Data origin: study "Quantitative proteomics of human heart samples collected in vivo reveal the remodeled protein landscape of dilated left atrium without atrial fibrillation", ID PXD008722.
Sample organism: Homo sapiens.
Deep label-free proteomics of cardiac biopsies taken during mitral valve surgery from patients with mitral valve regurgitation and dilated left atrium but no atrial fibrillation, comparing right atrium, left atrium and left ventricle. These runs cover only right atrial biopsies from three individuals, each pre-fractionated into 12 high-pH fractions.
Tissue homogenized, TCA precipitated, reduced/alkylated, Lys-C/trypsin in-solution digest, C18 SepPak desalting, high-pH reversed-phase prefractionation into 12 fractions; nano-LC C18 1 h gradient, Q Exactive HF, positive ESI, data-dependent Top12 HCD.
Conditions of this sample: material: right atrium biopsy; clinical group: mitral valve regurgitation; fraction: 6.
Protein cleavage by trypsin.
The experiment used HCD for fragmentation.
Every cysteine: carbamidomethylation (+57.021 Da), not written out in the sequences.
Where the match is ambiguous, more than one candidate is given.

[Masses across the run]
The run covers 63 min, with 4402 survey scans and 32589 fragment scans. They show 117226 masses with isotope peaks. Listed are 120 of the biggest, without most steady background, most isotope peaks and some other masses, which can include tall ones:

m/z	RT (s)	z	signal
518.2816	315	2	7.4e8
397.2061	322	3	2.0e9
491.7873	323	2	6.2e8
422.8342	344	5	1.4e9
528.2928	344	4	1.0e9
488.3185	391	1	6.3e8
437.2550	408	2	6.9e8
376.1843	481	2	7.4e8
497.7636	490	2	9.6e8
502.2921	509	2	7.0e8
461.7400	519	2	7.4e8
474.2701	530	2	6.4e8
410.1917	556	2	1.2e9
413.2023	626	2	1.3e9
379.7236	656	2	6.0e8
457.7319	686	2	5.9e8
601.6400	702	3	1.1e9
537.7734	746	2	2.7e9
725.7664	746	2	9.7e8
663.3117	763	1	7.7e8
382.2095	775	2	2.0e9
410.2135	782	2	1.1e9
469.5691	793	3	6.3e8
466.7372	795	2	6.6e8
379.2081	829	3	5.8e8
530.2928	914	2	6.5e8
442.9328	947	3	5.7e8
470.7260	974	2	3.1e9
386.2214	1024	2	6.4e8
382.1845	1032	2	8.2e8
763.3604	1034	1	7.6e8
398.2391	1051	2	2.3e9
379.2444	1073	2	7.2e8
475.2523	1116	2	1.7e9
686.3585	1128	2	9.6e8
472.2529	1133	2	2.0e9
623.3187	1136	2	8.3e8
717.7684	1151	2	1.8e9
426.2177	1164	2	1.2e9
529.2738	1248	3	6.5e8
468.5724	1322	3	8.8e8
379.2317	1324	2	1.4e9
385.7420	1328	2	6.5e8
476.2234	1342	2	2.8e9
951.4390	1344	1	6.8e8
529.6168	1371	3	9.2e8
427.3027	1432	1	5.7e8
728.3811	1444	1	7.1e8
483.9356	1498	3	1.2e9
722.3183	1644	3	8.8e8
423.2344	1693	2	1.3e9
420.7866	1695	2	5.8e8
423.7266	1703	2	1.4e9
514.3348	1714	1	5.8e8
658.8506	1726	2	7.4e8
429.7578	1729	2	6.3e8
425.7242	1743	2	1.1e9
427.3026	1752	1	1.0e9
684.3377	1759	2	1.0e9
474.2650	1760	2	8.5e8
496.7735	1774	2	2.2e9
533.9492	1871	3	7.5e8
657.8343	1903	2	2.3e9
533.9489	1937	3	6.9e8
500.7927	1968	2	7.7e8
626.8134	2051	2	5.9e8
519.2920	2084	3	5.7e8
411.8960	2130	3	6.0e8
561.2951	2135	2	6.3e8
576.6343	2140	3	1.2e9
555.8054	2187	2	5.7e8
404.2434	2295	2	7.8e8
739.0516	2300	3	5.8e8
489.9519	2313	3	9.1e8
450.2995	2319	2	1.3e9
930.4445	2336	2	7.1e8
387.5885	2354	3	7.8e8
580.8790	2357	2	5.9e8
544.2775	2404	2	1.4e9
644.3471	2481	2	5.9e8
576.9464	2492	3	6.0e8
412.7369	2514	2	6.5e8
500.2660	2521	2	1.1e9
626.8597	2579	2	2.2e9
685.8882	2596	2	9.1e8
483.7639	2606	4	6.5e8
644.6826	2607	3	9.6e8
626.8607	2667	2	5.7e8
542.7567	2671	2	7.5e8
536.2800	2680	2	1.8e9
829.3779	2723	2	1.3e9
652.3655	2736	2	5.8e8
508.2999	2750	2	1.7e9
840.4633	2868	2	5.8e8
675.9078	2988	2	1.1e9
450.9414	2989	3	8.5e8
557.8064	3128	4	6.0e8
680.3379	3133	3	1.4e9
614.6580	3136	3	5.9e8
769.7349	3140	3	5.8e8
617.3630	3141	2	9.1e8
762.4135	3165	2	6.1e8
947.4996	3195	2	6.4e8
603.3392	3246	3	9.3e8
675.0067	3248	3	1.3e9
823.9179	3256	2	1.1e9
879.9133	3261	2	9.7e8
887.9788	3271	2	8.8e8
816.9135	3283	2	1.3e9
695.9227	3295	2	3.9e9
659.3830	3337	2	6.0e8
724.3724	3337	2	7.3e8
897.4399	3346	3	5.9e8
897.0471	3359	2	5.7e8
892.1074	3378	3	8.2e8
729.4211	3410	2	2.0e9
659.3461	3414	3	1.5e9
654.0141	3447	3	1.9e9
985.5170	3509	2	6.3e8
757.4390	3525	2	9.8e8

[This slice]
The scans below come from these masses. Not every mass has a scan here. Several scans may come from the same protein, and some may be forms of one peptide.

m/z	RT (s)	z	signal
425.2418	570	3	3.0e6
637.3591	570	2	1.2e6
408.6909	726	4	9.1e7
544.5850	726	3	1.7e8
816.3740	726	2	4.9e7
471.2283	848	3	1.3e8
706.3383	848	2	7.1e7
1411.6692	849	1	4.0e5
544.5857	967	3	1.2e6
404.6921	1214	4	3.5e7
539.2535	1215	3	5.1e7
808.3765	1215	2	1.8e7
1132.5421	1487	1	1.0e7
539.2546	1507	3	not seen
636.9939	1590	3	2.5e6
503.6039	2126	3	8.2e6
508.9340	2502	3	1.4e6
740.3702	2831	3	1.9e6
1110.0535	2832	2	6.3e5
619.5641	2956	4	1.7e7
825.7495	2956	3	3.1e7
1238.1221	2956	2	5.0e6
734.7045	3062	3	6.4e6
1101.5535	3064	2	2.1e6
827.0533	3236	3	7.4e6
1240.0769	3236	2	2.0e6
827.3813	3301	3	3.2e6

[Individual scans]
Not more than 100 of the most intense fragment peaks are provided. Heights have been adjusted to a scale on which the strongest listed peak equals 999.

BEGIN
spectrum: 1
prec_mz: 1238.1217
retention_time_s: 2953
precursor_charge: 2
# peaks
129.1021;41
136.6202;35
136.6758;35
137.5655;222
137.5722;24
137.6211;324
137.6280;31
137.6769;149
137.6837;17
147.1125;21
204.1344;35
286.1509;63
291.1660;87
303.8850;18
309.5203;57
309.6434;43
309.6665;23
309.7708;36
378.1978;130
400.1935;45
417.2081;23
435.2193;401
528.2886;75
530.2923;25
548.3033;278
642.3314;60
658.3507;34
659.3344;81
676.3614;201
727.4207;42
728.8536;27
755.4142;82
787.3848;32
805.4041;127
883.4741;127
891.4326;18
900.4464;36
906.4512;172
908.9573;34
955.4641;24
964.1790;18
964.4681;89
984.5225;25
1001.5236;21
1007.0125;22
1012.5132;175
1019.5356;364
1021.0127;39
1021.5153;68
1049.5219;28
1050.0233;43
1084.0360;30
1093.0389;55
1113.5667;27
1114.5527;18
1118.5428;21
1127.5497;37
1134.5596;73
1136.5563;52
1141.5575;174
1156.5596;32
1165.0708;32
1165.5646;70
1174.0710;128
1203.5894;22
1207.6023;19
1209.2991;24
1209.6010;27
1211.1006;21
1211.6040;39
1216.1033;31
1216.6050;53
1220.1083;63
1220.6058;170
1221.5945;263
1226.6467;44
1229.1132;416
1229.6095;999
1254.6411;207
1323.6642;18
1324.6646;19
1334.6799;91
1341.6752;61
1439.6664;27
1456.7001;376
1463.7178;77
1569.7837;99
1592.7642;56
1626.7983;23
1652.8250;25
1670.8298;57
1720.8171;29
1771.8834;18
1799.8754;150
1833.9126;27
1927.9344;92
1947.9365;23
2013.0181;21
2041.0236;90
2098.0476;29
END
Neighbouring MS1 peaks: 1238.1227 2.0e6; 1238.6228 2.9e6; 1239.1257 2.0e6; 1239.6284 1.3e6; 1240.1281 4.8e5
Peak identities: 147.1125 is y1 +K | 204.1344 is y2 +G | 291.1660 is y3 +S | 378.1978 is y4 +S | 435.2193 is y5 +G | 548.3033 is y6 +L | 676.3614 is y7 +Q | 805.4041 is y8 +E | 906.4512 is y9 +T | 1019.5356 is y10 +L | 1134.5596 is y11 +D | 1221.5945 is y12 +S | 1334.6799 is y13 +I | 1463.7178 is y14 +E | 1592.7642 is y15 +E | 1720.8171 is y16 +Q | 1833.9126 is y17 +L | 1947.9365 is y18 +N | 286.1509 is b2 +RE | 400.1935 is b3 +N | 528.2886 is b4 +K | 642.3314 is b5 +N | 755.4142 is b6 +L | 883.4741 is b7 +Q | 1012.5132 is b8 +E | 1141.5575 is b9 +E | 1254.6411 is b10 +I | 1341.6752 is b11 +S | 1456.7001 is b12 +D | 728.8536 is b12^2 | 1569.7837 is b13 +L | 1670.8298 is b14 +T | 1799.8754 is b15 +E | 900.4464 is b15^2 | 1927.9344 is b16 +Q | 964.4681 is b16^2 | 2041.0236 is b17 +L | 1021.0127 is b17^2 | 2098.0476 is b18 +G | 1049.5219 is b18^2 | 1093.0389 is b19^2 +S | 1136.5563 is b20^2 +S | 1165.0708 is b21^2 +G | 129.1021 is y1-H2O | 417.2081 is y5-H2O | 530.2923 is y6-H2O | 658.3507 is y7-H2O | 659.3344 is y7-NH3 | 1001.5236 is y10-H2O | 1203.5894 is y12-H2O | 1323.6642 is b11-H2O | 1439.6664 is b12-NH3 | 1652.8250 is b14-H2O | 891.4326 is b15-H2O^2 | 955.4641 is b16-H2O^2 | 1084.0360 is b19-H2O^2 | 1127.5497 is b20-H2O^2 | 1156.5596 is b21-NH3^2 | 727.4207 is a6 | 984.5225 is a8 | 1113.5667 is a9 | 1226.6467 is a10 | 1771.8834 is a15 | 2013.0181 is a17 | 1229.1132 is precursor-H2O^2 | 1229.6095 is precursor-NH3^2 | 1021.5153 is b17^2+i | 1050.0233 is b18^2+i | 1165.5646 is b21^2+i | 1324.6646 is b11-H2O+i
ID: RENKNLQEEISDLTEQLGSSGK - 99%

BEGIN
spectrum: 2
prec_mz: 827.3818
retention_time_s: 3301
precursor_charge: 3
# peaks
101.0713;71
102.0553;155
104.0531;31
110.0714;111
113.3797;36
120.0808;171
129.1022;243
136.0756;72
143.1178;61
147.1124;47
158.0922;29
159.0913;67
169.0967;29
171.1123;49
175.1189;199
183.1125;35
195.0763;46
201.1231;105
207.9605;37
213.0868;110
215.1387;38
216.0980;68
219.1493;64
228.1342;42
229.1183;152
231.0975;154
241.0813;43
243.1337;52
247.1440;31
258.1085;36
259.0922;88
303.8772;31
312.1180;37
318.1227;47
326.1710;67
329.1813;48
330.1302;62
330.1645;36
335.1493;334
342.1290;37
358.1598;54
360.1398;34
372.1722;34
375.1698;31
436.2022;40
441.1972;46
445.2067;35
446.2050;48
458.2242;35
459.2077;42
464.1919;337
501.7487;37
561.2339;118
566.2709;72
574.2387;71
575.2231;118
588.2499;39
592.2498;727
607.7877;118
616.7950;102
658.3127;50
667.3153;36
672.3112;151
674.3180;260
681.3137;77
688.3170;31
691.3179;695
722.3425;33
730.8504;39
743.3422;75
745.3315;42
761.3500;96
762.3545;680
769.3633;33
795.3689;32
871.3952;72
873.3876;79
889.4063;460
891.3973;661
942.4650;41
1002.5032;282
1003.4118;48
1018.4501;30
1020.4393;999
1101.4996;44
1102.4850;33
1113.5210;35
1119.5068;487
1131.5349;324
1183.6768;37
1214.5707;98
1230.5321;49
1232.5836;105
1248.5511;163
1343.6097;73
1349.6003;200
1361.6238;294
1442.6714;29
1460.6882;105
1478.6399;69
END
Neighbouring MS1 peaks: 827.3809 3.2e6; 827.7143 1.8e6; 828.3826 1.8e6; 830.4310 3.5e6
Peak identities: 175.1189 is y1 +R | 335.1493 is y2 +C | 464.1919 is y3 +E | 592.2498 is y4 +Q | 691.3179 is y5 +V | 762.3545 is y6 +A | 891.3973 is y7 +E | 1020.4393 is y8 +E | 1119.5068 is y9 +V | 1248.5511 is y10 +E | 1349.6003 is y11 +T | 1478.6399 is y12 +Q[Deamidated] | 375.1698 is b3 +KMD | 446.2050 is b4 +A | 561.2339 is b5 +D | 674.3180 is b6 +L | 761.3500 is b7 +S | 889.4063 is b8 +Q | 445.2067 is b8^2 | 501.7487 is b9^2 +L | 1131.5349 is b10 +Q[Deamidated] | 566.2709 is b10^2 | 1232.5836 is b11 +T | 616.7950 is b11^2 | 1361.6238 is b12 +E | 681.3137 is b12^2 | 1460.6882 is b13 +V | 730.8504 is b13^2 | 795.3689 is b14^2 +E | 158.0922 is y1-NH3 | 318.1227 is y2-NH3 | 574.2387 is y4-H2O | 575.2231 is y4-NH3 | 745.3315 is y6-NH3 | 873.3876 is y7-H2O | 1003.4118 is y8-NH3 | 1101.4996 is y9-H2O | 1102.4850 is y9-NH3 | 1230.5321 is y10-H2O | 743.3422 is b7-H2O | 372.1722 is b7-H2O^2 | 871.3952 is b8-H2O | 436.2022 is b8-H2O^2 | 1113.5210 is b10-H2O | 1214.5707 is b11-H2O | 607.7877 is b11-H2O^2 | 1343.6097 is b12-H2O | 672.3112 is b12-H2O^2 | 1442.6714 is b13-H2O | 722.3425 is b13-NH3^2 | 143.1178 is internal-AV-CO | 171.1123 is internal-AV | 183.1125 is internal-LS-H2O | 201.1231 is internal-LS | 213.0868 is internal-Q[Deamidated]T-H2O | 215.1387 is internal-LQ[Deamidated]-CO | 216.0980 is internal-SQ | 228.1342 is internal-VQ | 229.1183 is internal-DL | 231.0975 is internal-Q[Deamidated]T | 241.0813 is internal-EE-H2O | 243.1337 is internal-LQ[Deamidated] | 258.1085 is internal-QE | 259.0922 is internal-EE | 312.1180 is internal-EEA-H2O | 329.1813 is internal-LSQ | 330.1302 is internal-EEA | 330.1645 is internal-TEV | 342.1290 is internal-Q[Deamidated]TE-H2O | 358.1598 is internal-EVE | 360.1398 is internal-Q[Deamidated]TE | 458.2242 is internal-SQLQ[Deamidated] | 459.2077 is internal-Q[Deamidated]TEV | 101.0713 is imm(Q) | 102.0553 is imm(E) | 104.0531 is imm(M)
ID: KMDADLSQLQ[Deamidated]TEVEEAVQECR - 99%

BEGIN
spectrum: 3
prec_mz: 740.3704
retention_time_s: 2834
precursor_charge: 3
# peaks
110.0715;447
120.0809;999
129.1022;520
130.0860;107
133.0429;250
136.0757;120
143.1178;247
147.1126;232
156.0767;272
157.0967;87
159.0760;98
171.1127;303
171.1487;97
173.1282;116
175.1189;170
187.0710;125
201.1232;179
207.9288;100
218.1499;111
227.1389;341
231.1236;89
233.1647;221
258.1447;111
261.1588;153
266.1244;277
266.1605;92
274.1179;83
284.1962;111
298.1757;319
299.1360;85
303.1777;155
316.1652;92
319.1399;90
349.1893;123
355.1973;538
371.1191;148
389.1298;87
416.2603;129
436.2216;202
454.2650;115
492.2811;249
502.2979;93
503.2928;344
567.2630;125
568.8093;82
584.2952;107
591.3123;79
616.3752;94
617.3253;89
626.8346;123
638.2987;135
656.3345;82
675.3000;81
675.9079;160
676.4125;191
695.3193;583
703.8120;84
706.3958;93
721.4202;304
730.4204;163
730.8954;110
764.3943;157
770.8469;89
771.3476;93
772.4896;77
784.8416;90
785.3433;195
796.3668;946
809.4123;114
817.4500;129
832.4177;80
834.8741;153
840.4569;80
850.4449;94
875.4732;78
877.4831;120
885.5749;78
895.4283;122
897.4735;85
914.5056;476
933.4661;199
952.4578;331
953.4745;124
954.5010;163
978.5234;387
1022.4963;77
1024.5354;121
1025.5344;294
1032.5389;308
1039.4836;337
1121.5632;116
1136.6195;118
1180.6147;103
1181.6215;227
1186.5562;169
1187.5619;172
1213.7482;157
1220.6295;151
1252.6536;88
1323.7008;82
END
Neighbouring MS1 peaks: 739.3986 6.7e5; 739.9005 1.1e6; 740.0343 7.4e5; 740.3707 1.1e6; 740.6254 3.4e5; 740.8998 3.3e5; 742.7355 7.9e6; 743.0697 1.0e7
Peak identities: 147.1126 is y1 +K | 218.1499 is y2 +A | 349.1893 is y3 +M | 436.2216 is y4 +S | 567.2630 is y5 +M | 638.2987 is y6 +A | 695.3193 is y7 +G | 796.3668 is y8 +T | 895.4283 is y9 +V | 952.4578 is y10 +G | 1039.4836 is y11 +S | 1186.5562 is y12 +F | 171.1127 is b2 +AV | 284.1962 is b3 +L | 832.4177 is b8 | 933.4661 is b9 +T | 1032.5389 is b10 +V | 129.1022 is y1-H2O | 130.0860 is y1-NH3 | 201.1232 is y2-NH3 | 143.1178 is a2 | 258.1447 is internal-GVT | 120.0809 is imm(F) | 1187.5619 is y12+i
ID: AVLM[Oxidation]GTKDTVFSGVTGAMSMAK picked at isotope +1 - 99%

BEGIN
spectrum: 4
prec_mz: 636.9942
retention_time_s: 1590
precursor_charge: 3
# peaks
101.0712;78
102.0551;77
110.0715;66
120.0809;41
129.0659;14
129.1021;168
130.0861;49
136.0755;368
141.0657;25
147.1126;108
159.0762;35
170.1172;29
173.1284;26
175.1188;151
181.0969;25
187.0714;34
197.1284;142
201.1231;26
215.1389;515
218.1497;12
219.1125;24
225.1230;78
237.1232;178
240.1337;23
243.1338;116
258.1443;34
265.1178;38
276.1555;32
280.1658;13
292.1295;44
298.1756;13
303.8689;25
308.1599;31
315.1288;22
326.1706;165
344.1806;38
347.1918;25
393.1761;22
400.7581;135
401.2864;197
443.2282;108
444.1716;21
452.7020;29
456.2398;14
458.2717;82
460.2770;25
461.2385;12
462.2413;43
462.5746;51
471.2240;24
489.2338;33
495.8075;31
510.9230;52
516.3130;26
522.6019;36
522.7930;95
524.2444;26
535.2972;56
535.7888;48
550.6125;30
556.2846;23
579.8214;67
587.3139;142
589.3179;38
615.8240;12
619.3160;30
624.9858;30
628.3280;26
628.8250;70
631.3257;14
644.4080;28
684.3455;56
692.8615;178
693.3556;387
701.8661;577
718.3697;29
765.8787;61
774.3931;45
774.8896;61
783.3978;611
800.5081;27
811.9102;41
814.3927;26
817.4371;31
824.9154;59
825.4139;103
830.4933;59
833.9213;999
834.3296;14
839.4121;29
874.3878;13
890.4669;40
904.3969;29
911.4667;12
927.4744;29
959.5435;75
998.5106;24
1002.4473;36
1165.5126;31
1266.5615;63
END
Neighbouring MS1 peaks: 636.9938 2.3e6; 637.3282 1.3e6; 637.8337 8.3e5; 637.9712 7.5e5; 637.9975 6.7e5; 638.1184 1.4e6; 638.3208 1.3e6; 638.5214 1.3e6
Peak identities: 175.1188 is y1 +R | 401.2864 is y3 +IL | 516.3130 is y4 +N[Deamidated] | 644.4080 is y5 +K | 800.5081 is y6 +R | 400.7581 is y6^2 | 458.2717 is y7^2 +D | 522.7930 is y8^2 +E | 587.3139 is y9^2 +E | 701.8661 is y11^2 +QT | 783.3978 is y12^2 +Y | 522.6019 is y12^3 | 833.9213 is y13^2 +T | 556.2846 is y13^3 | 890.4669 is y14^2 +L | 243.1338 is b2 +EL | 344.1806 is b3 +T | 692.8615 is y11-H2O^2 | 693.3556 is y11-NH3^2 | 774.3931 is y12-H2O^2 | 774.8896 is y12-NH3^2 | 824.9154 is y13-H2O^2 | 825.4139 is y13-NH3^2 | 225.1230 is b2-H2O | 326.1706 is b3-H2O | 489.2338 is b4-H2O | 102.0551 is a1 | 215.1389 is a2 | 237.1232 is internal-TY-CO | 265.1178 is internal-TY | 292.1295 is internal-YQ | 393.1761 is internal-TYQ | 101.0712 is imm(Q) | 136.0755 is imm(Y)
ID: ELTYQTEEDRKN[Deamidated]ILR - 50%; else ELTYQTEEDRKN[Deamidated]LLR - 50%
Mass alone cannot separate the I and L versions.

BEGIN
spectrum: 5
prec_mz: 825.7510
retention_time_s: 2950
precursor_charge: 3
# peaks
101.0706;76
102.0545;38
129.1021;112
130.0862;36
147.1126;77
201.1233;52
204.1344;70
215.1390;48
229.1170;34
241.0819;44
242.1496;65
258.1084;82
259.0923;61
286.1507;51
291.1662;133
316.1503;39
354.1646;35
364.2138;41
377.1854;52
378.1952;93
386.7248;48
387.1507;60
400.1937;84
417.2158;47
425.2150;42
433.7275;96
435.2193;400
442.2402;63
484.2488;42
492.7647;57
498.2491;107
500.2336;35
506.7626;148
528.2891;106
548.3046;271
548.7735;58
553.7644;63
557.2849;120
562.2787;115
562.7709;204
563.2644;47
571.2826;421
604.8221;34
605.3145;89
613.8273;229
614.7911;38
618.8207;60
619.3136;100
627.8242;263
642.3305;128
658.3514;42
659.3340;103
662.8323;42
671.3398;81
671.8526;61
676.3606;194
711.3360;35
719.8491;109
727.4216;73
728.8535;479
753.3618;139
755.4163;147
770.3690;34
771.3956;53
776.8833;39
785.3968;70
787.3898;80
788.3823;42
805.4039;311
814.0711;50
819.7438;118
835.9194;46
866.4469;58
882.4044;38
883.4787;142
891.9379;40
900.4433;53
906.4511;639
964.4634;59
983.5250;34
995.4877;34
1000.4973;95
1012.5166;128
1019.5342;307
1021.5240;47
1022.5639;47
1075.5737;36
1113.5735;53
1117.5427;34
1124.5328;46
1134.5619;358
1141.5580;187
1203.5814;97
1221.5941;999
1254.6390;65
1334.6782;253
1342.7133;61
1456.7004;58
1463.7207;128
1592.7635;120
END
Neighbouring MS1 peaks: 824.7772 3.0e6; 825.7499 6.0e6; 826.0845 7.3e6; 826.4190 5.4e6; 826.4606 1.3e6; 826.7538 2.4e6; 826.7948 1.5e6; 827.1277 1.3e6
The same neutral mass as scan 1, in a different charge state and at about the same time. Shared peaks include scan 1's y8, y9, y10, y11, y12, y13, y14 and y15.
Peak identities: 147.1126 is y1 +K | 204.1344 is y2 +G | 291.1662 is y3 +S | 378.1952 is y4 +S | 435.2193 is y5 +G | 548.3046 is y6 +L | 676.3606 is y7 +Q | 805.4039 is y8 +E | 906.4511 is y9 +T | 1019.5342 is y10 +L | 1134.5619 is y11 +D | 1221.5941 is y12 +S | 1334.6782 is y13 +I | 1463.7207 is y14 +E | 1592.7635 is y15 +E | 286.1507 is b2 +RE | 400.1937 is b3 +N | 528.2891 is b4 +K | 642.3305 is b5 +N | 755.4163 is b6 +L | 883.4787 is b7 +Q | 442.2402 is b7^2 | 1012.5166 is b8 +E | 506.7626 is b8^2 | 1141.5580 is b9 +E | 571.2826 is b9^2 | 1254.6390 is b10 +I | 627.8242 is b10^2 | 671.3398 is b11^2 +S | 1456.7004 is b12 +D | 728.8535 is b12^2 | 785.3968 is b13^2 +L | 835.9194 is b14^2 +T | 900.4433 is b15^2 +E | 964.4634 is b16^2 +Q | 129.1021 is y1-H2O | 130.0862 is y1-NH3 | 658.3514 is y7-H2O | 659.3340 is y7-NH3 | 787.3898 is y8-H2O | 788.3823 is y8-NH3 | 1117.5427 is y11-NH3 | 1203.5814 is y12-H2O | 866.4469 is b7-NH3 | 433.7275 is b7-NH3^2 | 995.4877 is b8-NH3 | 498.2491 is b8-NH3^2 | 1124.5328 is b9-NH3 | 562.2787 is b9-H2O^2 | 562.7709 is b9-NH3^2 | 618.8207 is b10-H2O^2 | 619.3136 is b10-NH3^2 | 662.8323 is b11-NH3^2 | 719.8491 is b12-H2O^2 | 776.8833 is b13-NH3^2 | 727.4216 is a6 | 819.7438 is precursor-H2O^3 | 201.1233 is internal-IS | 215.1390 is internal-LT | 229.1170 is internal-DL | 241.0819 is internal-EE-H2O | 242.1496 is internal-LQ | 258.1084 is internal-QE | 259.0923 is internal-EE | 316.1503 is internal-ISD | 387.1507 is internal-QEE | 500.2336 is internal-LQEE | 101.0706 is imm(Q) | 102.0545 is imm(E)
ID: RENKNLQEEISDLTEQLGSSGK - 99%

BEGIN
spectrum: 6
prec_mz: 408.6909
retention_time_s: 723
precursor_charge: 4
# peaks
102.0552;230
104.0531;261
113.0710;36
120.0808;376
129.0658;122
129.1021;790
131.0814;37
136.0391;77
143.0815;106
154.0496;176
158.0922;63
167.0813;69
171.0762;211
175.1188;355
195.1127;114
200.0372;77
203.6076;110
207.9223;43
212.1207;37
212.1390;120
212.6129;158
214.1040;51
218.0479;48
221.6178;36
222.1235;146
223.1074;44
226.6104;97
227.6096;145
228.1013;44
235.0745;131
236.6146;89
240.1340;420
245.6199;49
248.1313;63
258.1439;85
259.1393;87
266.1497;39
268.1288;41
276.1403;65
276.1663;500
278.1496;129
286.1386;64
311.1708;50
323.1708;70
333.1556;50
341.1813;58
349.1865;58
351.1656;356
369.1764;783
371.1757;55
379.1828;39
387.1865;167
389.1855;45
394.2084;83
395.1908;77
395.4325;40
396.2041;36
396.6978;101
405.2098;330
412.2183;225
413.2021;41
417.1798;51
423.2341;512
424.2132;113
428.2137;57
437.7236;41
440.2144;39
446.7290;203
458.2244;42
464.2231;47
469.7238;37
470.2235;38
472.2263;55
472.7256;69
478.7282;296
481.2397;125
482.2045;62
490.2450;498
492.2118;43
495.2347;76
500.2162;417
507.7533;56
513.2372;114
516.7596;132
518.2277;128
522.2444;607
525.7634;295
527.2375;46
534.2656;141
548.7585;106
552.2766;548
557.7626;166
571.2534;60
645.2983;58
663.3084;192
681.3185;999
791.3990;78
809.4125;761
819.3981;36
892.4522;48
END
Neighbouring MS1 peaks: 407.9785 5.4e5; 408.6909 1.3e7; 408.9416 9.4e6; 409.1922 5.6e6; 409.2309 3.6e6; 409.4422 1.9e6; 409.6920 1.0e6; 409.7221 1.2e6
Peak identities: 175.1188 is y1 +R | 276.1663 is y2 +T | 423.2341 is y3 +F | 212.1207 is y3^2 | 552.2766 is y4 +E | 681.3185 is y5 +E | 809.4125 is y6 +K | 405.2098 is y6^2 | 478.7282 is y7^2 +M[Oxidation] | 522.2444 is y8^2 +S | 557.7626 is y9^2 +A | 258.1439 is b2 +EK | 387.1865 is b3 +E | 518.2277 is b4 +M | 158.0922 is y1-NH3 | 259.1393 is y2-NH3 | 203.6076 is y3-NH3^2 | 534.2656 is y4-H2O | 268.1288 is y4-NH3^2 | 663.3084 is y5-H2O | 791.3990 is y6-H2O | 396.2041 is y6-H2O^2 | 396.6978 is y6-NH3^2 | 892.4522 is y7-CH4SO | 446.7290 is y7-CH4SO^2 | 469.7238 is y7-H2O^2 | 490.2450 is y8-CH4SO^2 | 513.2372 is y8-H2O^2 | 525.7634 is y9-CH4SO^2 | 548.7585 is y9-H2O^2 | 240.1340 is b2-H2O | 369.1764 is b3-H2O | 500.2162 is b4-H2O | 571.2534 is b5-H2O | 102.0552 is a1 | 235.0745 is internal-SM[Oxidation] | 371.1757 is internal-KEM-H2O | 389.1855 is internal-KEM | 492.2118 is internal-SM[Oxidation]KE | 104.0531 is imm(M) | 120.0808 is imm(F) | 470.2235 is y7-H2O^2+i
ID: EKEMASM[Oxidation]KEEFTR - 99%

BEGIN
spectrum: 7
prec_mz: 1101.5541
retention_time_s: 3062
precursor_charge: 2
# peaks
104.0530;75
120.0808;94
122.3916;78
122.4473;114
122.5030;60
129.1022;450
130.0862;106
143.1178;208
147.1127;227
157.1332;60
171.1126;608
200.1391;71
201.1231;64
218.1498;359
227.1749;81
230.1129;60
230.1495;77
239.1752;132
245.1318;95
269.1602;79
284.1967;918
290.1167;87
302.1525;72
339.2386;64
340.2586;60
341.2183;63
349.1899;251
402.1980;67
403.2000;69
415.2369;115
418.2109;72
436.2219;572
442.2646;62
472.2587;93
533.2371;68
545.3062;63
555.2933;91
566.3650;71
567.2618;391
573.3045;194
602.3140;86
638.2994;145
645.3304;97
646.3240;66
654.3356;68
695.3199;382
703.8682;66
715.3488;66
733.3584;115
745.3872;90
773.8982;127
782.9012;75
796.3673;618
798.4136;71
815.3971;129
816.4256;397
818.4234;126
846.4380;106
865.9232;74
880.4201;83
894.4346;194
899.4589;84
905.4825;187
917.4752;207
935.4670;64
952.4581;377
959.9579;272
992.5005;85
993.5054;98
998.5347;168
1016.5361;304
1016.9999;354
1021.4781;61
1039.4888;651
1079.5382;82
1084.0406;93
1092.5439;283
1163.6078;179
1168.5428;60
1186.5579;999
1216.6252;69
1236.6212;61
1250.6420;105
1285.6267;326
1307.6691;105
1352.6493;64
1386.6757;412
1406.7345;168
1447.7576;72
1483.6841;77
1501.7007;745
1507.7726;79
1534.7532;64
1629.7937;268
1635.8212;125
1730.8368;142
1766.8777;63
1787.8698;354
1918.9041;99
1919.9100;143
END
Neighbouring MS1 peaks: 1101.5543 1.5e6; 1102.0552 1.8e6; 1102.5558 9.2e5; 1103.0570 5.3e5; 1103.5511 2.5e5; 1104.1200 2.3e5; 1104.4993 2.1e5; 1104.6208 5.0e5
Peak identities: 147.1127 is y1 +K | 218.1498 is y2 +A | 349.1899 is y3 +M | 436.2219 is y4 +S | 567.2618 is y5 +M | 638.2994 is y6 +A | 695.3199 is y7 +G | 796.3673 is y8 +T | 952.4581 is y10 +GV | 1039.4888 is y11 +S | 1186.5579 is y12 +F | 1285.6267 is y13 +V | 1386.6757 is y14 +T | 1501.7007 is y15 +D | 1629.7937 is y16 +K | 815.3971 is y16^2 | 1730.8368 is y17 +T | 865.9232 is y17^2 | 1787.8698 is y18 +G | 894.4346 is y18^2 | 1918.9041 is y19 +M | 959.9579 is y19^2 | 171.1126 is b2 +AV | 284.1967 is b3 +L | 415.2369 is b4 +M | 472.2587 is b5 +G | 573.3045 is b6 +T | 816.4256 is b8 +KD | 917.4752 is b9 +T | 1016.5361 is b10 +V | 1163.6078 is b11 +F | 1250.6420 is b12 +S | 1307.6691 is b13 +G | 654.3356 is b13^2 | 1406.7345 is b14 +V | 703.8682 is b14^2 | 1507.7726 is b15 +T | 782.9012 is b16^2 +G | 818.4234 is b17^2 +A | 1766.8777 is b18 +M | 129.1022 is y1-H2O | 130.0862 is y1-NH3 | 200.1391 is y2-H2O | 201.1231 is y2-NH3 | 418.2109 is y4-H2O | 1021.4781 is y11-H2O | 1168.5428 is y12-H2O | 1483.6841 is y15-H2O | 555.2933 is b6-H2O | 798.4136 is b8-H2O | 899.4589 is b9-H2O | 998.5347 is b10-H2O | 645.3304 is b13-H2O^2 | 745.3872 is b15-H2O^2 | 773.8982 is b16-H2O^2 | 143.1178 is a2 | 1092.5439 is precursor-H2O^2 | 230.1129 is internal-TGA | 230.1495 is internal-TK | 245.1318 is internal-LM | 290.1167 is internal-MGT | 302.1525 is internal-LMG | 402.1980 is internal-GTKD | 403.2000 is internal-LMGT | 104.0530 is imm(M) | 120.0808 is imm(F) | 1919.9100 is y19+i
ID: AVLMGTKDTVFSGVTGAMSMAK - 99%

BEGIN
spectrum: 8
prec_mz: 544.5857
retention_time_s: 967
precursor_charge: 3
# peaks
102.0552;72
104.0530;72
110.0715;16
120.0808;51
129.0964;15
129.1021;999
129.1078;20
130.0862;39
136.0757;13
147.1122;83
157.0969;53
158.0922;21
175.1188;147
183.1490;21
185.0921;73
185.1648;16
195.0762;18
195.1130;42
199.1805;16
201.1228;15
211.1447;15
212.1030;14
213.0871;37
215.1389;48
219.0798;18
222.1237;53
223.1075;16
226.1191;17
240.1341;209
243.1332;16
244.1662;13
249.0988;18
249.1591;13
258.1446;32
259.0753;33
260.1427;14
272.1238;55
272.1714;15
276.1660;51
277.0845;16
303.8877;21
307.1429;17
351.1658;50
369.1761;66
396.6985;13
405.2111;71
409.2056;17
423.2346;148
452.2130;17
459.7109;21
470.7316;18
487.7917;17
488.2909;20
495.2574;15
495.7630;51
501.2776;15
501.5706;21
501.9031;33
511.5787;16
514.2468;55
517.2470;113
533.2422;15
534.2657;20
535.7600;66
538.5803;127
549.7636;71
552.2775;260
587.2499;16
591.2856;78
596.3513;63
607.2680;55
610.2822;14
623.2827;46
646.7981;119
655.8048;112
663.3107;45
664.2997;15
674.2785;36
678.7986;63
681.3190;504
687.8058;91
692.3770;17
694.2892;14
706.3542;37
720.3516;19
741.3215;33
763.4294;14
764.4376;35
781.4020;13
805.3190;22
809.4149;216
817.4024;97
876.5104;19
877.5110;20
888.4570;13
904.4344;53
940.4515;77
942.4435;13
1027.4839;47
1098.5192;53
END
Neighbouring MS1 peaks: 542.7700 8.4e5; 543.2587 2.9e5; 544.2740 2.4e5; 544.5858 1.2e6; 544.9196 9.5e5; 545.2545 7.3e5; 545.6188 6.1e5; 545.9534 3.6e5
The same neutral mass as scan 6, at another charge, but 4 min later. A modification may sit on another residue here, which would move the fragments between the two sites. Shared peaks include that scan's b2, y1, y2, y3, y4, y5, y6 and y6^2.
Peak identities: 175.1188 is y1 +R | 276.1660 is y2 +T | 423.2346 is y3 +F | 552.2775 is y4 +E | 681.3190 is y5 +E | 809.4149 is y6 +K | 405.2111 is y6^2 | 940.4515 is y7 +M | 470.7316 is y7^2 | 1027.4839 is y8 +S | 514.2468 is y8^2 | 1098.5192 is y9 +A | 549.7636 is y9^2 | 623.2827 is y10^2 +M[Oxidation] | 687.8058 is y11^2 +E | 501.5706 is y12^3 +K | 258.1446 is b2 +EK | 678.7986 is b11^2 | 158.0922 is y1-NH3 | 534.2657 is y4-H2O | 663.3107 is y5-H2O | 664.2997 is y5-NH3 | 396.6985 is y6-NH3^2 | 591.2856 is y10-CH4SO^2 | 655.8048 is y11-CH4SO^2 | 240.1341 is b2-H2O | 369.1761 is b3-H2O | 185.0921 is b3-H2O^2 | 587.2499 is b5-H2O | 674.2785 is b6-H2O | 805.3190 is b7-H2O | 102.0552 is a1 | 538.5803 is precursor-H2O^3 | 219.0798 is internal-M[Oxidation]A | 259.0753 is internal-EM[Oxidation]-H2O | 260.1427 is internal-MK | 277.0845 is internal-EM[Oxidation] | 104.0530 is imm(M) | 120.0808 is imm(F) | 501.9031 is y12^3+i
ID: EKEM[Oxidation]ASMKEEFTR - 99%

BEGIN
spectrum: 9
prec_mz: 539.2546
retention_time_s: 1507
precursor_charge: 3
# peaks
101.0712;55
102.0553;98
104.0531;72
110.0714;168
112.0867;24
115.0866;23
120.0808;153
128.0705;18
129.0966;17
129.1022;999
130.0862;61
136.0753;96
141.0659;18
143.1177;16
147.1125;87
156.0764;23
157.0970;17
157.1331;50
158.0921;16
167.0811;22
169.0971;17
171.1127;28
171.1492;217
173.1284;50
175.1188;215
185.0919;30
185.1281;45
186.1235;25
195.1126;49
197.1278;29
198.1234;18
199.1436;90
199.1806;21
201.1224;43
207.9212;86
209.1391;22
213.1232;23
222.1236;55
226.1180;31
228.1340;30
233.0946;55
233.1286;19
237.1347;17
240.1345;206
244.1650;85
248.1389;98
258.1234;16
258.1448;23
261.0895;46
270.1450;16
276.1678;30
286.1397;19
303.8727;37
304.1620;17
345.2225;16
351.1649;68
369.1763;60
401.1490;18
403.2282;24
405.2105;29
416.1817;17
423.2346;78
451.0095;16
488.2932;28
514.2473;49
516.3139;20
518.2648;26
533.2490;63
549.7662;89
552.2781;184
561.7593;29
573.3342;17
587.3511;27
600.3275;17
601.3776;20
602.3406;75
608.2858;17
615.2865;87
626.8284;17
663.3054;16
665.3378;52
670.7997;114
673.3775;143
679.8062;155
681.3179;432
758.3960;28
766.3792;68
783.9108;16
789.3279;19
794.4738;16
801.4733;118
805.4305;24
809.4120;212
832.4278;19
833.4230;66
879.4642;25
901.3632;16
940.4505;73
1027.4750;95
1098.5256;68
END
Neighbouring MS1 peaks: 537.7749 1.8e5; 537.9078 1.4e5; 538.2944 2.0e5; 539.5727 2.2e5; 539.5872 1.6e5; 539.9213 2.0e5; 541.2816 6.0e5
Compared with scan 6, the neutral mass is about 15.99 Da lighter. The peaks in common include that scan's b2, y1, y2, y3, y4, y5, y6 and y6^2. Shifted by that mass, divided by the ion's charge: that scan's y8^2 to 514.2473, y9^2 to 549.7662.
Peak identities: 175.1188 is y1 +R | 276.1678 is y2 +T | 423.2346 is y3 +F | 552.2781 is y4 +E | 681.3179 is y5 +E | 809.4120 is y6 +K | 405.2105 is y6^2 | 940.4505 is y7 +M | 514.2473 is y8^2 +S | 1098.5256 is y9 +A | 549.7662 is y9^2 | 615.2865 is y10^2 +M | 679.8062 is y11^2 +E | 258.1448 is b2 +EK | 670.7997 is b11^2 | 158.0921 is y1-NH3 | 663.3054 is y5-H2O | 240.1345 is b2-H2O | 369.1763 is b3-H2O | 185.0919 is b3-H2O^2 | 789.3279 is b7-H2O | 102.0553 is a1 | 533.2490 is precursor-H2O^3 | 104.0531 is imm(M) | 112.0867 is imm(R-NH3) | 120.0808 is imm(F)
ID: EKEMASMKEEFTR - 99%

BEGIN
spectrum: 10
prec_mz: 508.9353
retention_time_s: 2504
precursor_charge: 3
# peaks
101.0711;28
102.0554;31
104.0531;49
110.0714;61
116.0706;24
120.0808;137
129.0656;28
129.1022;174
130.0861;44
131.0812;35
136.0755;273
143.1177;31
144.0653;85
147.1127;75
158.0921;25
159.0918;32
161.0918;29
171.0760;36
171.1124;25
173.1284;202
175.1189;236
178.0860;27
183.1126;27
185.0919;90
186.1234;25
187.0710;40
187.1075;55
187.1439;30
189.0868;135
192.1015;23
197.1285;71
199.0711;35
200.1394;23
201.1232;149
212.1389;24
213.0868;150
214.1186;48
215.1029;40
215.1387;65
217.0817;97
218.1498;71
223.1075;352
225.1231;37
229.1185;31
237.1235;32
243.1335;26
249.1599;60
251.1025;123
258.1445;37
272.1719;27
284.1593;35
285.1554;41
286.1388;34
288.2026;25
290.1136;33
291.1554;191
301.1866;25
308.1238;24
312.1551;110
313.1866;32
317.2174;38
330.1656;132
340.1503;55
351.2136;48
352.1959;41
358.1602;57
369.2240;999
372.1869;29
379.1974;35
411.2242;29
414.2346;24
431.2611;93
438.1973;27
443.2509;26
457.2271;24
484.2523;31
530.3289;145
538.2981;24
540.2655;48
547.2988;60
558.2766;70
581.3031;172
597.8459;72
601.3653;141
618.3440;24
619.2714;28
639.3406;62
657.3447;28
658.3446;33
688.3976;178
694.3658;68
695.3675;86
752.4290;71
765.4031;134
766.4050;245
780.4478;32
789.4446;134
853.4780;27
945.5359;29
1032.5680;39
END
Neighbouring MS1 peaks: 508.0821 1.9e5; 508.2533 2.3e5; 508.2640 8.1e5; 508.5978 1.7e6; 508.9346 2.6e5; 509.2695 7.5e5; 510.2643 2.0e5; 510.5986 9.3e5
Peak identities: 147.1127 is y1 +K | 218.1498 is y2 +A | 317.2174 is y3 +V | 431.2611 is y4 +N | 530.3289 is y5 +V | 601.3653 is y6 +A | 301.1866 is y6^2 | 688.3976 is y7 +S | 789.4446 is y8 +T | 945.5359 is y10 +GV | 1032.5680 is y11 +S | 217.0817 is b2 +DT | 330.1656 is b3 +I | 129.1022 is y1-H2O | 130.0861 is y1-NH3 | 200.1394 is y2-H2O | 201.1232 is y2-NH3 | 414.2346 is y4-NH3 | 199.0711 is b2-H2O | 312.1551 is b3-H2O | 619.2714 is b6-H2O | 189.0868 is a2 | 258.1445 is internal-GVT | 285.1554 is internal-AVN | 290.1136 is internal-YSG-H2O | 308.1238 is internal-YSG | 313.1866 is internal-VNV | 372.1869 is internal-SAVN | 136.0755 is imm(Y)
ID: DTIYSGVTSAVNVAK - 99%

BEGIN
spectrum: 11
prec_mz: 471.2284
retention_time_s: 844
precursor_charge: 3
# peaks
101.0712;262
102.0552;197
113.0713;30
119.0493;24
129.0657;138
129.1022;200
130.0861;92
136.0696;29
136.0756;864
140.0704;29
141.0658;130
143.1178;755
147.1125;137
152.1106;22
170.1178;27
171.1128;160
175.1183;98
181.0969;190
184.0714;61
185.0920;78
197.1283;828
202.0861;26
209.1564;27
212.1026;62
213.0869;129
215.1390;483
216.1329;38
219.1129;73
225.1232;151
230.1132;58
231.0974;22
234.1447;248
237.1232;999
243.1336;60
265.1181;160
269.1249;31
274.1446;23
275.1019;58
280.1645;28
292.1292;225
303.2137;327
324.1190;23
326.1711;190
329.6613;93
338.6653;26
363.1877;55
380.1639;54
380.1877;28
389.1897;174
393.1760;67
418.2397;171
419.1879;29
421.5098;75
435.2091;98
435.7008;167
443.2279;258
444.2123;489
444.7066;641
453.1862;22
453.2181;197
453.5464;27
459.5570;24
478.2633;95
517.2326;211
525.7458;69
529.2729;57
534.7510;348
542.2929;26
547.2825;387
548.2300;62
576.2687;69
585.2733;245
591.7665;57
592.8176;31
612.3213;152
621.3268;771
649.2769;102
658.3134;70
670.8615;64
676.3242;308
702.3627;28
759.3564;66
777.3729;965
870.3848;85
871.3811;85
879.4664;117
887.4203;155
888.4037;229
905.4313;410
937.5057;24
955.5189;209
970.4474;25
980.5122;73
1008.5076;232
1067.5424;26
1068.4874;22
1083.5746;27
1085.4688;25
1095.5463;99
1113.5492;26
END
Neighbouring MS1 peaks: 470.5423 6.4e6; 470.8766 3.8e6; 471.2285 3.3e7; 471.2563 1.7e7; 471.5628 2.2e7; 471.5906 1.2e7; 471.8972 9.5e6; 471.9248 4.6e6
Peak identities: 147.1125 is y1 +K | 303.2137 is y2 +R | 152.1106 is y2^2 | 418.2397 is y3 +D | 547.2825 is y4 +E | 274.1446 is y4^2 | 676.3242 is y5 +E | 338.6653 is y5^2 | 777.3729 is y6 +T | 389.1897 is y6^2 | 905.4313 is y7 +Q | 453.2181 is y7^2 | 1068.4874 is y8 +Y | 534.7510 is y8^2 | 585.2733 is y9^2 +T | 243.1336 is b2 +EL | 129.1022 is y1-H2O | 130.0861 is y1-NH3 | 529.2729 is y4-H2O | 658.3134 is y5-H2O | 329.6613 is y5-H2O^2 | 759.3564 is y6-H2O | 380.1877 is y6-H2O^2 | 887.4203 is y7-H2O | 888.4037 is y7-NH3 | 444.2123 is y7-H2O^2 | 444.7066 is y7-NH3^2 | 525.7458 is y8-H2O^2 | 576.2687 is y9-H2O^2 | 225.1232 is b2-H2O | 326.1711 is b3-H2O | 102.0552 is a1 | 215.1390 is a2 | 212.1026 is internal-QT-H2O | 213.0869 is internal-TE-H2O | 230.1132 is internal-QT | 231.0974 is internal-TE | 237.1232 is internal-TY-CO | 265.1181 is internal-TY | 292.1292 is internal-YQ | 393.1760 is internal-TYQ | 101.0712 is imm(Q) | 136.0756 is imm(Y)
ID: ELTYQTEEDRK - 99%
Probable second peptide in the scan: AVGTQPRPLEESK/3 at m/z 471.26, with 171.1128 is b2 | 234.1447 is y2 | 363.1877 is y3 | 702.3627 is y6 | 955.5189 is y8 | 1083.5746 is y9

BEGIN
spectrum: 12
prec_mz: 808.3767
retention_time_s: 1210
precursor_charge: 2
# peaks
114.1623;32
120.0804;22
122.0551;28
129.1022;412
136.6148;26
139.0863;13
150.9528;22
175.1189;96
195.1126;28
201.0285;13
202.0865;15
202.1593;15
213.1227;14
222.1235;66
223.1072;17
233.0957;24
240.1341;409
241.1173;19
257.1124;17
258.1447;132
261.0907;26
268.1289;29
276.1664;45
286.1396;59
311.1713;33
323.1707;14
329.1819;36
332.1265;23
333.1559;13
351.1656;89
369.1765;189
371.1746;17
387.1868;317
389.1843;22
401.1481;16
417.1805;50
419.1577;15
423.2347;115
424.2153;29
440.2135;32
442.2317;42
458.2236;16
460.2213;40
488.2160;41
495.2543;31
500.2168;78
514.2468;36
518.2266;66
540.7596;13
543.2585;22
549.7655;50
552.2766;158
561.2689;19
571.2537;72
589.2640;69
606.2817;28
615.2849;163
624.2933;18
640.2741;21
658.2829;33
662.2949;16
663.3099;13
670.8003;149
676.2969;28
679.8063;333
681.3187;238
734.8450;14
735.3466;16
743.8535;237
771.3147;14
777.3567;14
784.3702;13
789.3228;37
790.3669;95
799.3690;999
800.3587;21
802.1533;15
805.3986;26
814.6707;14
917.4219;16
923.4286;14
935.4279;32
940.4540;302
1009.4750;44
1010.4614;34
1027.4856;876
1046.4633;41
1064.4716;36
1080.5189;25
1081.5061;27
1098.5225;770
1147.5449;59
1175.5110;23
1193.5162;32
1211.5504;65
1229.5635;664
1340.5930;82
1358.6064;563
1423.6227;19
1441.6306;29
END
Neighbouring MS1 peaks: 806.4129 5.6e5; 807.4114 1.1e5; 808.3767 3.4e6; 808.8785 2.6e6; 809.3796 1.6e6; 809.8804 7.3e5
Same neutral mass as scan 9, at another charge, but 5 min earlier. Shared peaks include that scan's y4, y5, y7, y8^2, y9, y9^2, y10^2 and y11^2.
Peak identities: 175.1189 is y1 +R | 276.1664 is y2 +T | 423.2347 is y3 +F | 552.2766 is y4 +E | 681.3187 is y5 +E | 940.4540 is y7 +MK | 1027.4856 is y8 +S | 514.2468 is y8^2 | 1098.5225 is y9 +A | 549.7655 is y9^2 | 1229.5635 is y10 +M | 615.2849 is y10^2 | 1358.6064 is y11 +E | 679.8063 is y11^2 | 743.8535 is y12^2 +K | 258.1447 is b2 +EK | 387.1868 is b3 +E | 518.2266 is b4 +M | 589.2640 is b5 +A | 676.2969 is b6 +S | 935.4279 is b8 +MK | 1064.4716 is b9 +E | 1193.5162 is b10 +E | 1340.5930 is b11 +F | 670.8003 is b11^2 | 1441.6306 is b12 +T | 663.3099 is y5-H2O | 923.4286 is y7-NH3 | 1009.4750 is y8-H2O | 1010.4614 is y8-NH3 | 1080.5189 is y9-H2O | 1081.5061 is y9-NH3 | 540.7596 is y9-H2O^2 | 1211.5504 is y10-H2O | 606.2817 is y10-H2O^2 | 734.8450 is y12-H2O^2 | 735.3466 is y12-NH3^2 | 240.1341 is b2-H2O | 241.1173 is b2-NH3 | 369.1765 is b3-H2O | 500.2168 is b4-H2O | 571.2537 is b5-H2O | 658.2829 is b6-H2O | 789.3228 is b7-H2O | 917.4219 is b8-H2O | 1046.4633 is b9-H2O | 1175.5110 is b10-H2O | 1423.6227 is b12-H2O | 561.2689 is a5 | 799.3690 is precursor-H2O^2 | 233.0957 is internal-EM-CO | 261.0907 is internal-EM | 332.1265 is internal-EMA | 371.1746 is internal-KEM-H2O | 389.1843 is internal-KEM | 419.1577 is internal-EMAS | 460.2213 is internal-KEMA | 120.0804 is imm(F)
ID: EKEMASMKEEFTR - 99%

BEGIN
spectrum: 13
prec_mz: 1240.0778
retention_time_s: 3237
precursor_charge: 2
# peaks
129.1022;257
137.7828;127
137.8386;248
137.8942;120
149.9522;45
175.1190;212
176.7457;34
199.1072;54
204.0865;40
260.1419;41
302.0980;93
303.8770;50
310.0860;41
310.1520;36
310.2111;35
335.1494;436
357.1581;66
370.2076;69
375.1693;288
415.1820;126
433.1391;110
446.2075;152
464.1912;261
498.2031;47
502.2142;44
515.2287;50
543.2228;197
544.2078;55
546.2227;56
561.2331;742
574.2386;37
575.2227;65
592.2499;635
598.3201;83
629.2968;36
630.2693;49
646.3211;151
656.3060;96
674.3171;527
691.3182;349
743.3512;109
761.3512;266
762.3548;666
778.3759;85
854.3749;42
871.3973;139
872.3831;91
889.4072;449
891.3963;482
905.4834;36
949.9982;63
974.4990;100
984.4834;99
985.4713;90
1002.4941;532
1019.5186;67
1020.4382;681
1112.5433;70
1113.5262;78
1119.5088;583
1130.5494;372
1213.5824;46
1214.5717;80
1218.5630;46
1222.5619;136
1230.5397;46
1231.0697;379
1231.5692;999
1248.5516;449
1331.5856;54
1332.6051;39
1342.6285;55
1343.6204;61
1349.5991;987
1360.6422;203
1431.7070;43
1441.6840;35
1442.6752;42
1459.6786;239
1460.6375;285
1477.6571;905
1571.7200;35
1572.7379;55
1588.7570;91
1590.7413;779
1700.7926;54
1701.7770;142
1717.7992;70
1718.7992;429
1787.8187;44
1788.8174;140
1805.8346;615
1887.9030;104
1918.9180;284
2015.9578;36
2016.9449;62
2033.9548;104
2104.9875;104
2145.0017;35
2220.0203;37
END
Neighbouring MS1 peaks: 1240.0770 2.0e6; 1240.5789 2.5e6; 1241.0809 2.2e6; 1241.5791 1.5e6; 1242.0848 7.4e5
Compared with scan 2, this peptide measures about 0.98 Da lighter. The peaks in common include scan 2's y4, y5, y6, y7, y8, y9, y10 and y11. Moved by the same mass: scan 2's b10 to 1130.5494, b12 to 1360.6422, y12 to 1477.6571.
Peak identities: 175.1190 is y1 +R | 335.1494 is y2 +C | 464.1912 is y3 +E | 592.2499 is y4 +Q | 691.3182 is y5 +V | 762.3548 is y6 +A | 891.3963 is y7 +E | 1020.4382 is y8 +E | 1119.5088 is y9 +V | 1248.5516 is y10 +E | 1349.5991 is y11 +T | 1477.6571 is y12 +Q | 1590.7413 is y13 +L | 1718.7992 is y14 +Q | 1805.8346 is y15 +S | 1918.9180 is y16 +L | 2033.9548 is y17 +D | 2104.9875 is y18 +A | 2220.0203 is y19 +D | 260.1419 is b2 +KM | 375.1693 is b3 +D | 446.2075 is b4 +A | 561.2331 is b5 +D | 674.3171 is b6 +L | 761.3512 is b7 +S | 889.4072 is b8 +Q | 1002.4941 is b9 +L | 1130.5494 is b10 +Q | 1360.6422 is b12 +TE | 1588.7570 is b14 +VE | 1717.7992 is b15 +E | 1788.8174 is b16 +A | 1887.9030 is b17 +V | 2015.9578 is b18 +Q | 2145.0017 is b19 +E | 574.2386 is y4-H2O | 575.2227 is y4-NH3 | 1230.5397 is y10-H2O | 1331.5856 is y11-H2O | 1460.6375 is y12-NH3 | 1572.7379 is y13-H2O | 1701.7770 is y14-NH3 | 1787.8187 is y15-H2O | 357.1581 is b3-H2O | 543.2228 is b5-H2O | 544.2078 is b5-NH3 | 656.3060 is b6-H2O | 871.3973 is b8-H2O | 872.3831 is b8-NH3 | 984.4834 is b9-H2O | 985.4713 is b9-NH3 | 1112.5433 is b10-H2O | 1113.5262 is b10-NH3 | 1213.5824 is b11-H2O | 1214.5717 is b11-NH3 | 1342.6285 is b12-H2O | 1343.6204 is b12-NH3 | 1442.6752 is b13-NH3 | 1571.7200 is b14-NH3 | 646.3211 is a6 | 974.4990 is a9 | 1231.0697 is precursor-H2O^2 | 1231.5692 is precursor-NH3^2 | 302.0980 is internal-DAD | 370.2076 is internal-QLQ | 415.1820 is internal-DADL | 433.1391 is internal-MDAD | 2016.9449 is b18+i
ID: KMDADLSQLQTEVEEAVQECR - 99%

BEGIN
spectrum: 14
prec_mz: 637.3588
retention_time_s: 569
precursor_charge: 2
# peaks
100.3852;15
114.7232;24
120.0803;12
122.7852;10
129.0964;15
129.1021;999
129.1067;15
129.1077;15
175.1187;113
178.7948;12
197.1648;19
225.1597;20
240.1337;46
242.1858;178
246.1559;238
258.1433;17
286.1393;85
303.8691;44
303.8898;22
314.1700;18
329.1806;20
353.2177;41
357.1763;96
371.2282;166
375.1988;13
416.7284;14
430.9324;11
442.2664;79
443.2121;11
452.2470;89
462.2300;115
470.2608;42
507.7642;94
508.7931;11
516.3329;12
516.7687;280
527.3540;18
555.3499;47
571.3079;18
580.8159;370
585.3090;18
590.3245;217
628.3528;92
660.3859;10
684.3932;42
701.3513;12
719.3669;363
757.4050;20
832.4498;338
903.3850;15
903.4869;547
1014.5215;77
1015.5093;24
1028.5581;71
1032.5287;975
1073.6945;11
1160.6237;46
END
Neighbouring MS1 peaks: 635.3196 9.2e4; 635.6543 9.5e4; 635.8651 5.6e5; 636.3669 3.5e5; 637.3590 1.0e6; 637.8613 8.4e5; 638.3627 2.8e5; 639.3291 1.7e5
Peak identities: 175.1187 is y1 +R | 246.1559 is y2 +A | 375.1988 is y3 +E | 462.2300 is y4 +S | 590.3245 is y5 +K | 719.3669 is y6 +E | 832.4498 is y7 +L | 416.7284 is y7^2 | 903.4869 is y8 +A | 452.2470 is y8^2 | 1032.5287 is y9 +E | 516.7687 is y9^2 | 1160.6237 is y10 +K | 580.8159 is y10^2 | 242.1858 is b2 +LK | 371.2282 is b3 +E | 442.2664 is b4 +A | 555.3499 is b5 +L | 684.3932 is b6 +E | 1028.5581 is b9 +KSE | 701.3513 is y6-H2O | 1014.5215 is y9-H2O | 1015.5093 is y9-NH3 | 507.7642 is y9-H2O^2 | 225.1597 is b2-NH3 | 353.2177 is b3-H2O | 527.3540 is a5 | 628.3528 is precursor-H2O^2 | 240.1337 is internal-KE-H2O | 258.1433 is internal-KE | 314.1700 is internal-EAL | 329.1806 is internal-KEA | 443.2121 is internal-EALE
ID: LKEALEKSEAR - 99%

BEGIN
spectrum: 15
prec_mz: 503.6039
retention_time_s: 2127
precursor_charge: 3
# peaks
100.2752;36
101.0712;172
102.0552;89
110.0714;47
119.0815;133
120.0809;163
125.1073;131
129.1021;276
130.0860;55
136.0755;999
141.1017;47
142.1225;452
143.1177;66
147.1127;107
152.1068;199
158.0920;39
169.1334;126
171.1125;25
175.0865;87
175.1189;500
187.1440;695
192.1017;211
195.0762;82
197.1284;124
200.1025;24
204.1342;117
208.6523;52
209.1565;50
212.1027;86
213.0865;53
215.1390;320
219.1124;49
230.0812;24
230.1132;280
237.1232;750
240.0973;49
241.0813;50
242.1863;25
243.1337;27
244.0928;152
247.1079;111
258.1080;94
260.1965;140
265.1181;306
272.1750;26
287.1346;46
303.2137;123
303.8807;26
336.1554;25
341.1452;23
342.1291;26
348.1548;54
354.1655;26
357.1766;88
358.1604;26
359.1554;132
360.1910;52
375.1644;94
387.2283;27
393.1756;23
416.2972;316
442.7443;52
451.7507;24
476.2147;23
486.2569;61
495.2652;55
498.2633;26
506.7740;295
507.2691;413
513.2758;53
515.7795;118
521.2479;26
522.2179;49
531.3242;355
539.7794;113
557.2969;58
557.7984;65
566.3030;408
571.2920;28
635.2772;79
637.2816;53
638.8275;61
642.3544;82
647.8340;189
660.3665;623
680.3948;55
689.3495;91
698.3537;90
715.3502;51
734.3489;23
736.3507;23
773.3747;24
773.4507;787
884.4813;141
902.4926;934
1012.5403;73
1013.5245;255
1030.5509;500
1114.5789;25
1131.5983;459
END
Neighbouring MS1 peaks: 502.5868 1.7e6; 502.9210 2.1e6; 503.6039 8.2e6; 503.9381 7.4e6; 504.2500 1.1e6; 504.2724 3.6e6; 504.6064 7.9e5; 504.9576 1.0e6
Peak identities: 175.1189 is y1 +R | 303.2137 is y2 +K | 416.2972 is y3 +L | 208.6523 is y3^2 | 531.3242 is y4 +D | 660.3665 is y5 +E | 773.4507 is y6 +L | 387.2283 is y6^2 | 902.4926 is y7 +Q[Deamidated] | 451.7507 is y7^2 | 1030.5509 is y8 +Q | 515.7795 is y8^2 | 1131.5983 is y9 +T | 566.3030 is y9^2 | 647.8340 is y10^2 +Y | 698.3537 is y11^2 +T | 215.1390 is b2 +LT | 736.3507 is b6 | 158.0920 is y1-NH3 | 642.3544 is y5-H2O | 884.4813 is y7-H2O | 442.7443 is y7-H2O^2 | 1012.5403 is y8-H2O | 1013.5245 is y8-NH3 | 506.7740 is y8-H2O^2 | 507.2691 is y8-NH3^2 | 1114.5789 is y9-NH3 | 557.2969 is y9-H2O^2 | 638.8275 is y10-H2O^2 | 689.3495 is y11-H2O^2 | 197.1284 is b2-H2O | 360.1910 is b3-H2O | 187.1440 is a2 | 212.1027 is internal-TQ-H2O | 230.1132 is internal-TQ | 237.1232 is internal-TY-CO | 242.1863 is internal-LK | 243.1337 is internal-Q[Deamidated]L | 247.1079 is internal-TY-H2O | 258.1080 is internal-QQ[Deamidated] | 265.1181 is internal-TY | 341.1452 is internal-TQQ[Deamidated]-H2O | 358.1604 is internal-LED | 359.1554 is internal-TQQ[Deamidated] | 375.1644 is internal-YTQ-H2O | 393.1756 is internal-YTQ | 486.2569 is internal-EDLK | 522.2179 is internal-YTQQ[Deamidated] | 101.0712 is imm(Q) | 102.0552 is imm(E) | 136.0755 is imm(Y) | 557.7984 is y9-H2O^2+i
ID: LTYTQQ[Deamidated]LEDLKR - 99%

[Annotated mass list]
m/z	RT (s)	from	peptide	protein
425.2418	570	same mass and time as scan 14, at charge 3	LKEALEKSEAR	MYH7
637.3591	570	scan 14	LKEALEKSEAR	MYH7
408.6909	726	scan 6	EKEMASM[Oxidation]KEEFTR	MYH7
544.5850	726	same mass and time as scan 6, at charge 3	EKEMASM[Oxidation]KEEFTR	MYH7
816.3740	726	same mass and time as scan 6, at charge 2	EKEMASM[Oxidation]KEEFTR	MYH7
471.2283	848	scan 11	ELTYQTEEDRK	MYH7 (or a close relative)
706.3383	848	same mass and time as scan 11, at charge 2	ELTYQTEEDRK	MYH7 (or a close relative)
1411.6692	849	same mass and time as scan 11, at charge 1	ELTYQTEEDRK	MYH7 (or a close relative)
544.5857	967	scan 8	EKEM[Oxidation]ASMKEEFTR	MYH7
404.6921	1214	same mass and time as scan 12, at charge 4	EKEMASMKEEFTR	MYH7
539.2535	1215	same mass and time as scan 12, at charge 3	EKEMASMKEEFTR	MYH7
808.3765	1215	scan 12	EKEMASMKEEFTR	MYH7
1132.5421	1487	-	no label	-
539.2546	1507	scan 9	EKEMASMKEEFTR	MYH7
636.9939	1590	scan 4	ELTYQTEEDRKN[Deamidated]ILR (I or L uncertain)	MYH7 (or a close relative)
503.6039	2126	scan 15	LTYTQQ[Deamidated]LEDLKR	MYH7
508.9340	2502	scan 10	DTIYSGVTSAVNVAK	PLIN4
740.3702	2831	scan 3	AVLM[Oxidation]GTKDTVFSGVTGAMSMAK picked at isotope +1	PLIN4
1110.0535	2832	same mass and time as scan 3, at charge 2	AVLM[Oxidation]GTKDTVFSGVTGAMSMAK picked at isotope +1	PLIN4
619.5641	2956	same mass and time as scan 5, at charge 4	RENKNLQEEISDLTEQLGSSGK	MYH7
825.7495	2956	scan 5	RENKNLQEEISDLTEQLGSSGK	MYH7
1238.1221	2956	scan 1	RENKNLQEEISDLTEQLGSSGK	MYH7
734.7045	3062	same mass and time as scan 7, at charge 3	AVLMGTKDTVFSGVTGAMSMAK	PLIN4
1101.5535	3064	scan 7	AVLMGTKDTVFSGVTGAMSMAK	PLIN4
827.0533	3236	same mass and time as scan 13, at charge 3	KMDADLSQLQTEVEEAVQECR	MYH7
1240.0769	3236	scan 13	KMDADLSQLQTEVEEAVQECR	MYH7
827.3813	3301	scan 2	KMDADLSQLQ[Deamidated]TEVEEAVQECR	MYH7

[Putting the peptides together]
- Scans 1, 2, 4, 5, 6, 8, 9, 11, 12, 13, 14 and 15: 7 peptides of Myosin-7 (MYH7, P12883). These scans cover residues 846-869, 1306-1317, 1500-1521, 1729-1749 and 1849-1863 of its 1935 residues. 2 of the peptides could also come from a close relative.
- Scans 3, 7 and 10: 2 peptides of Perilipin-4 (PLIN4, Q96Q06). These scans cover residues 632-646 and 988-1009 of its 1371 residues.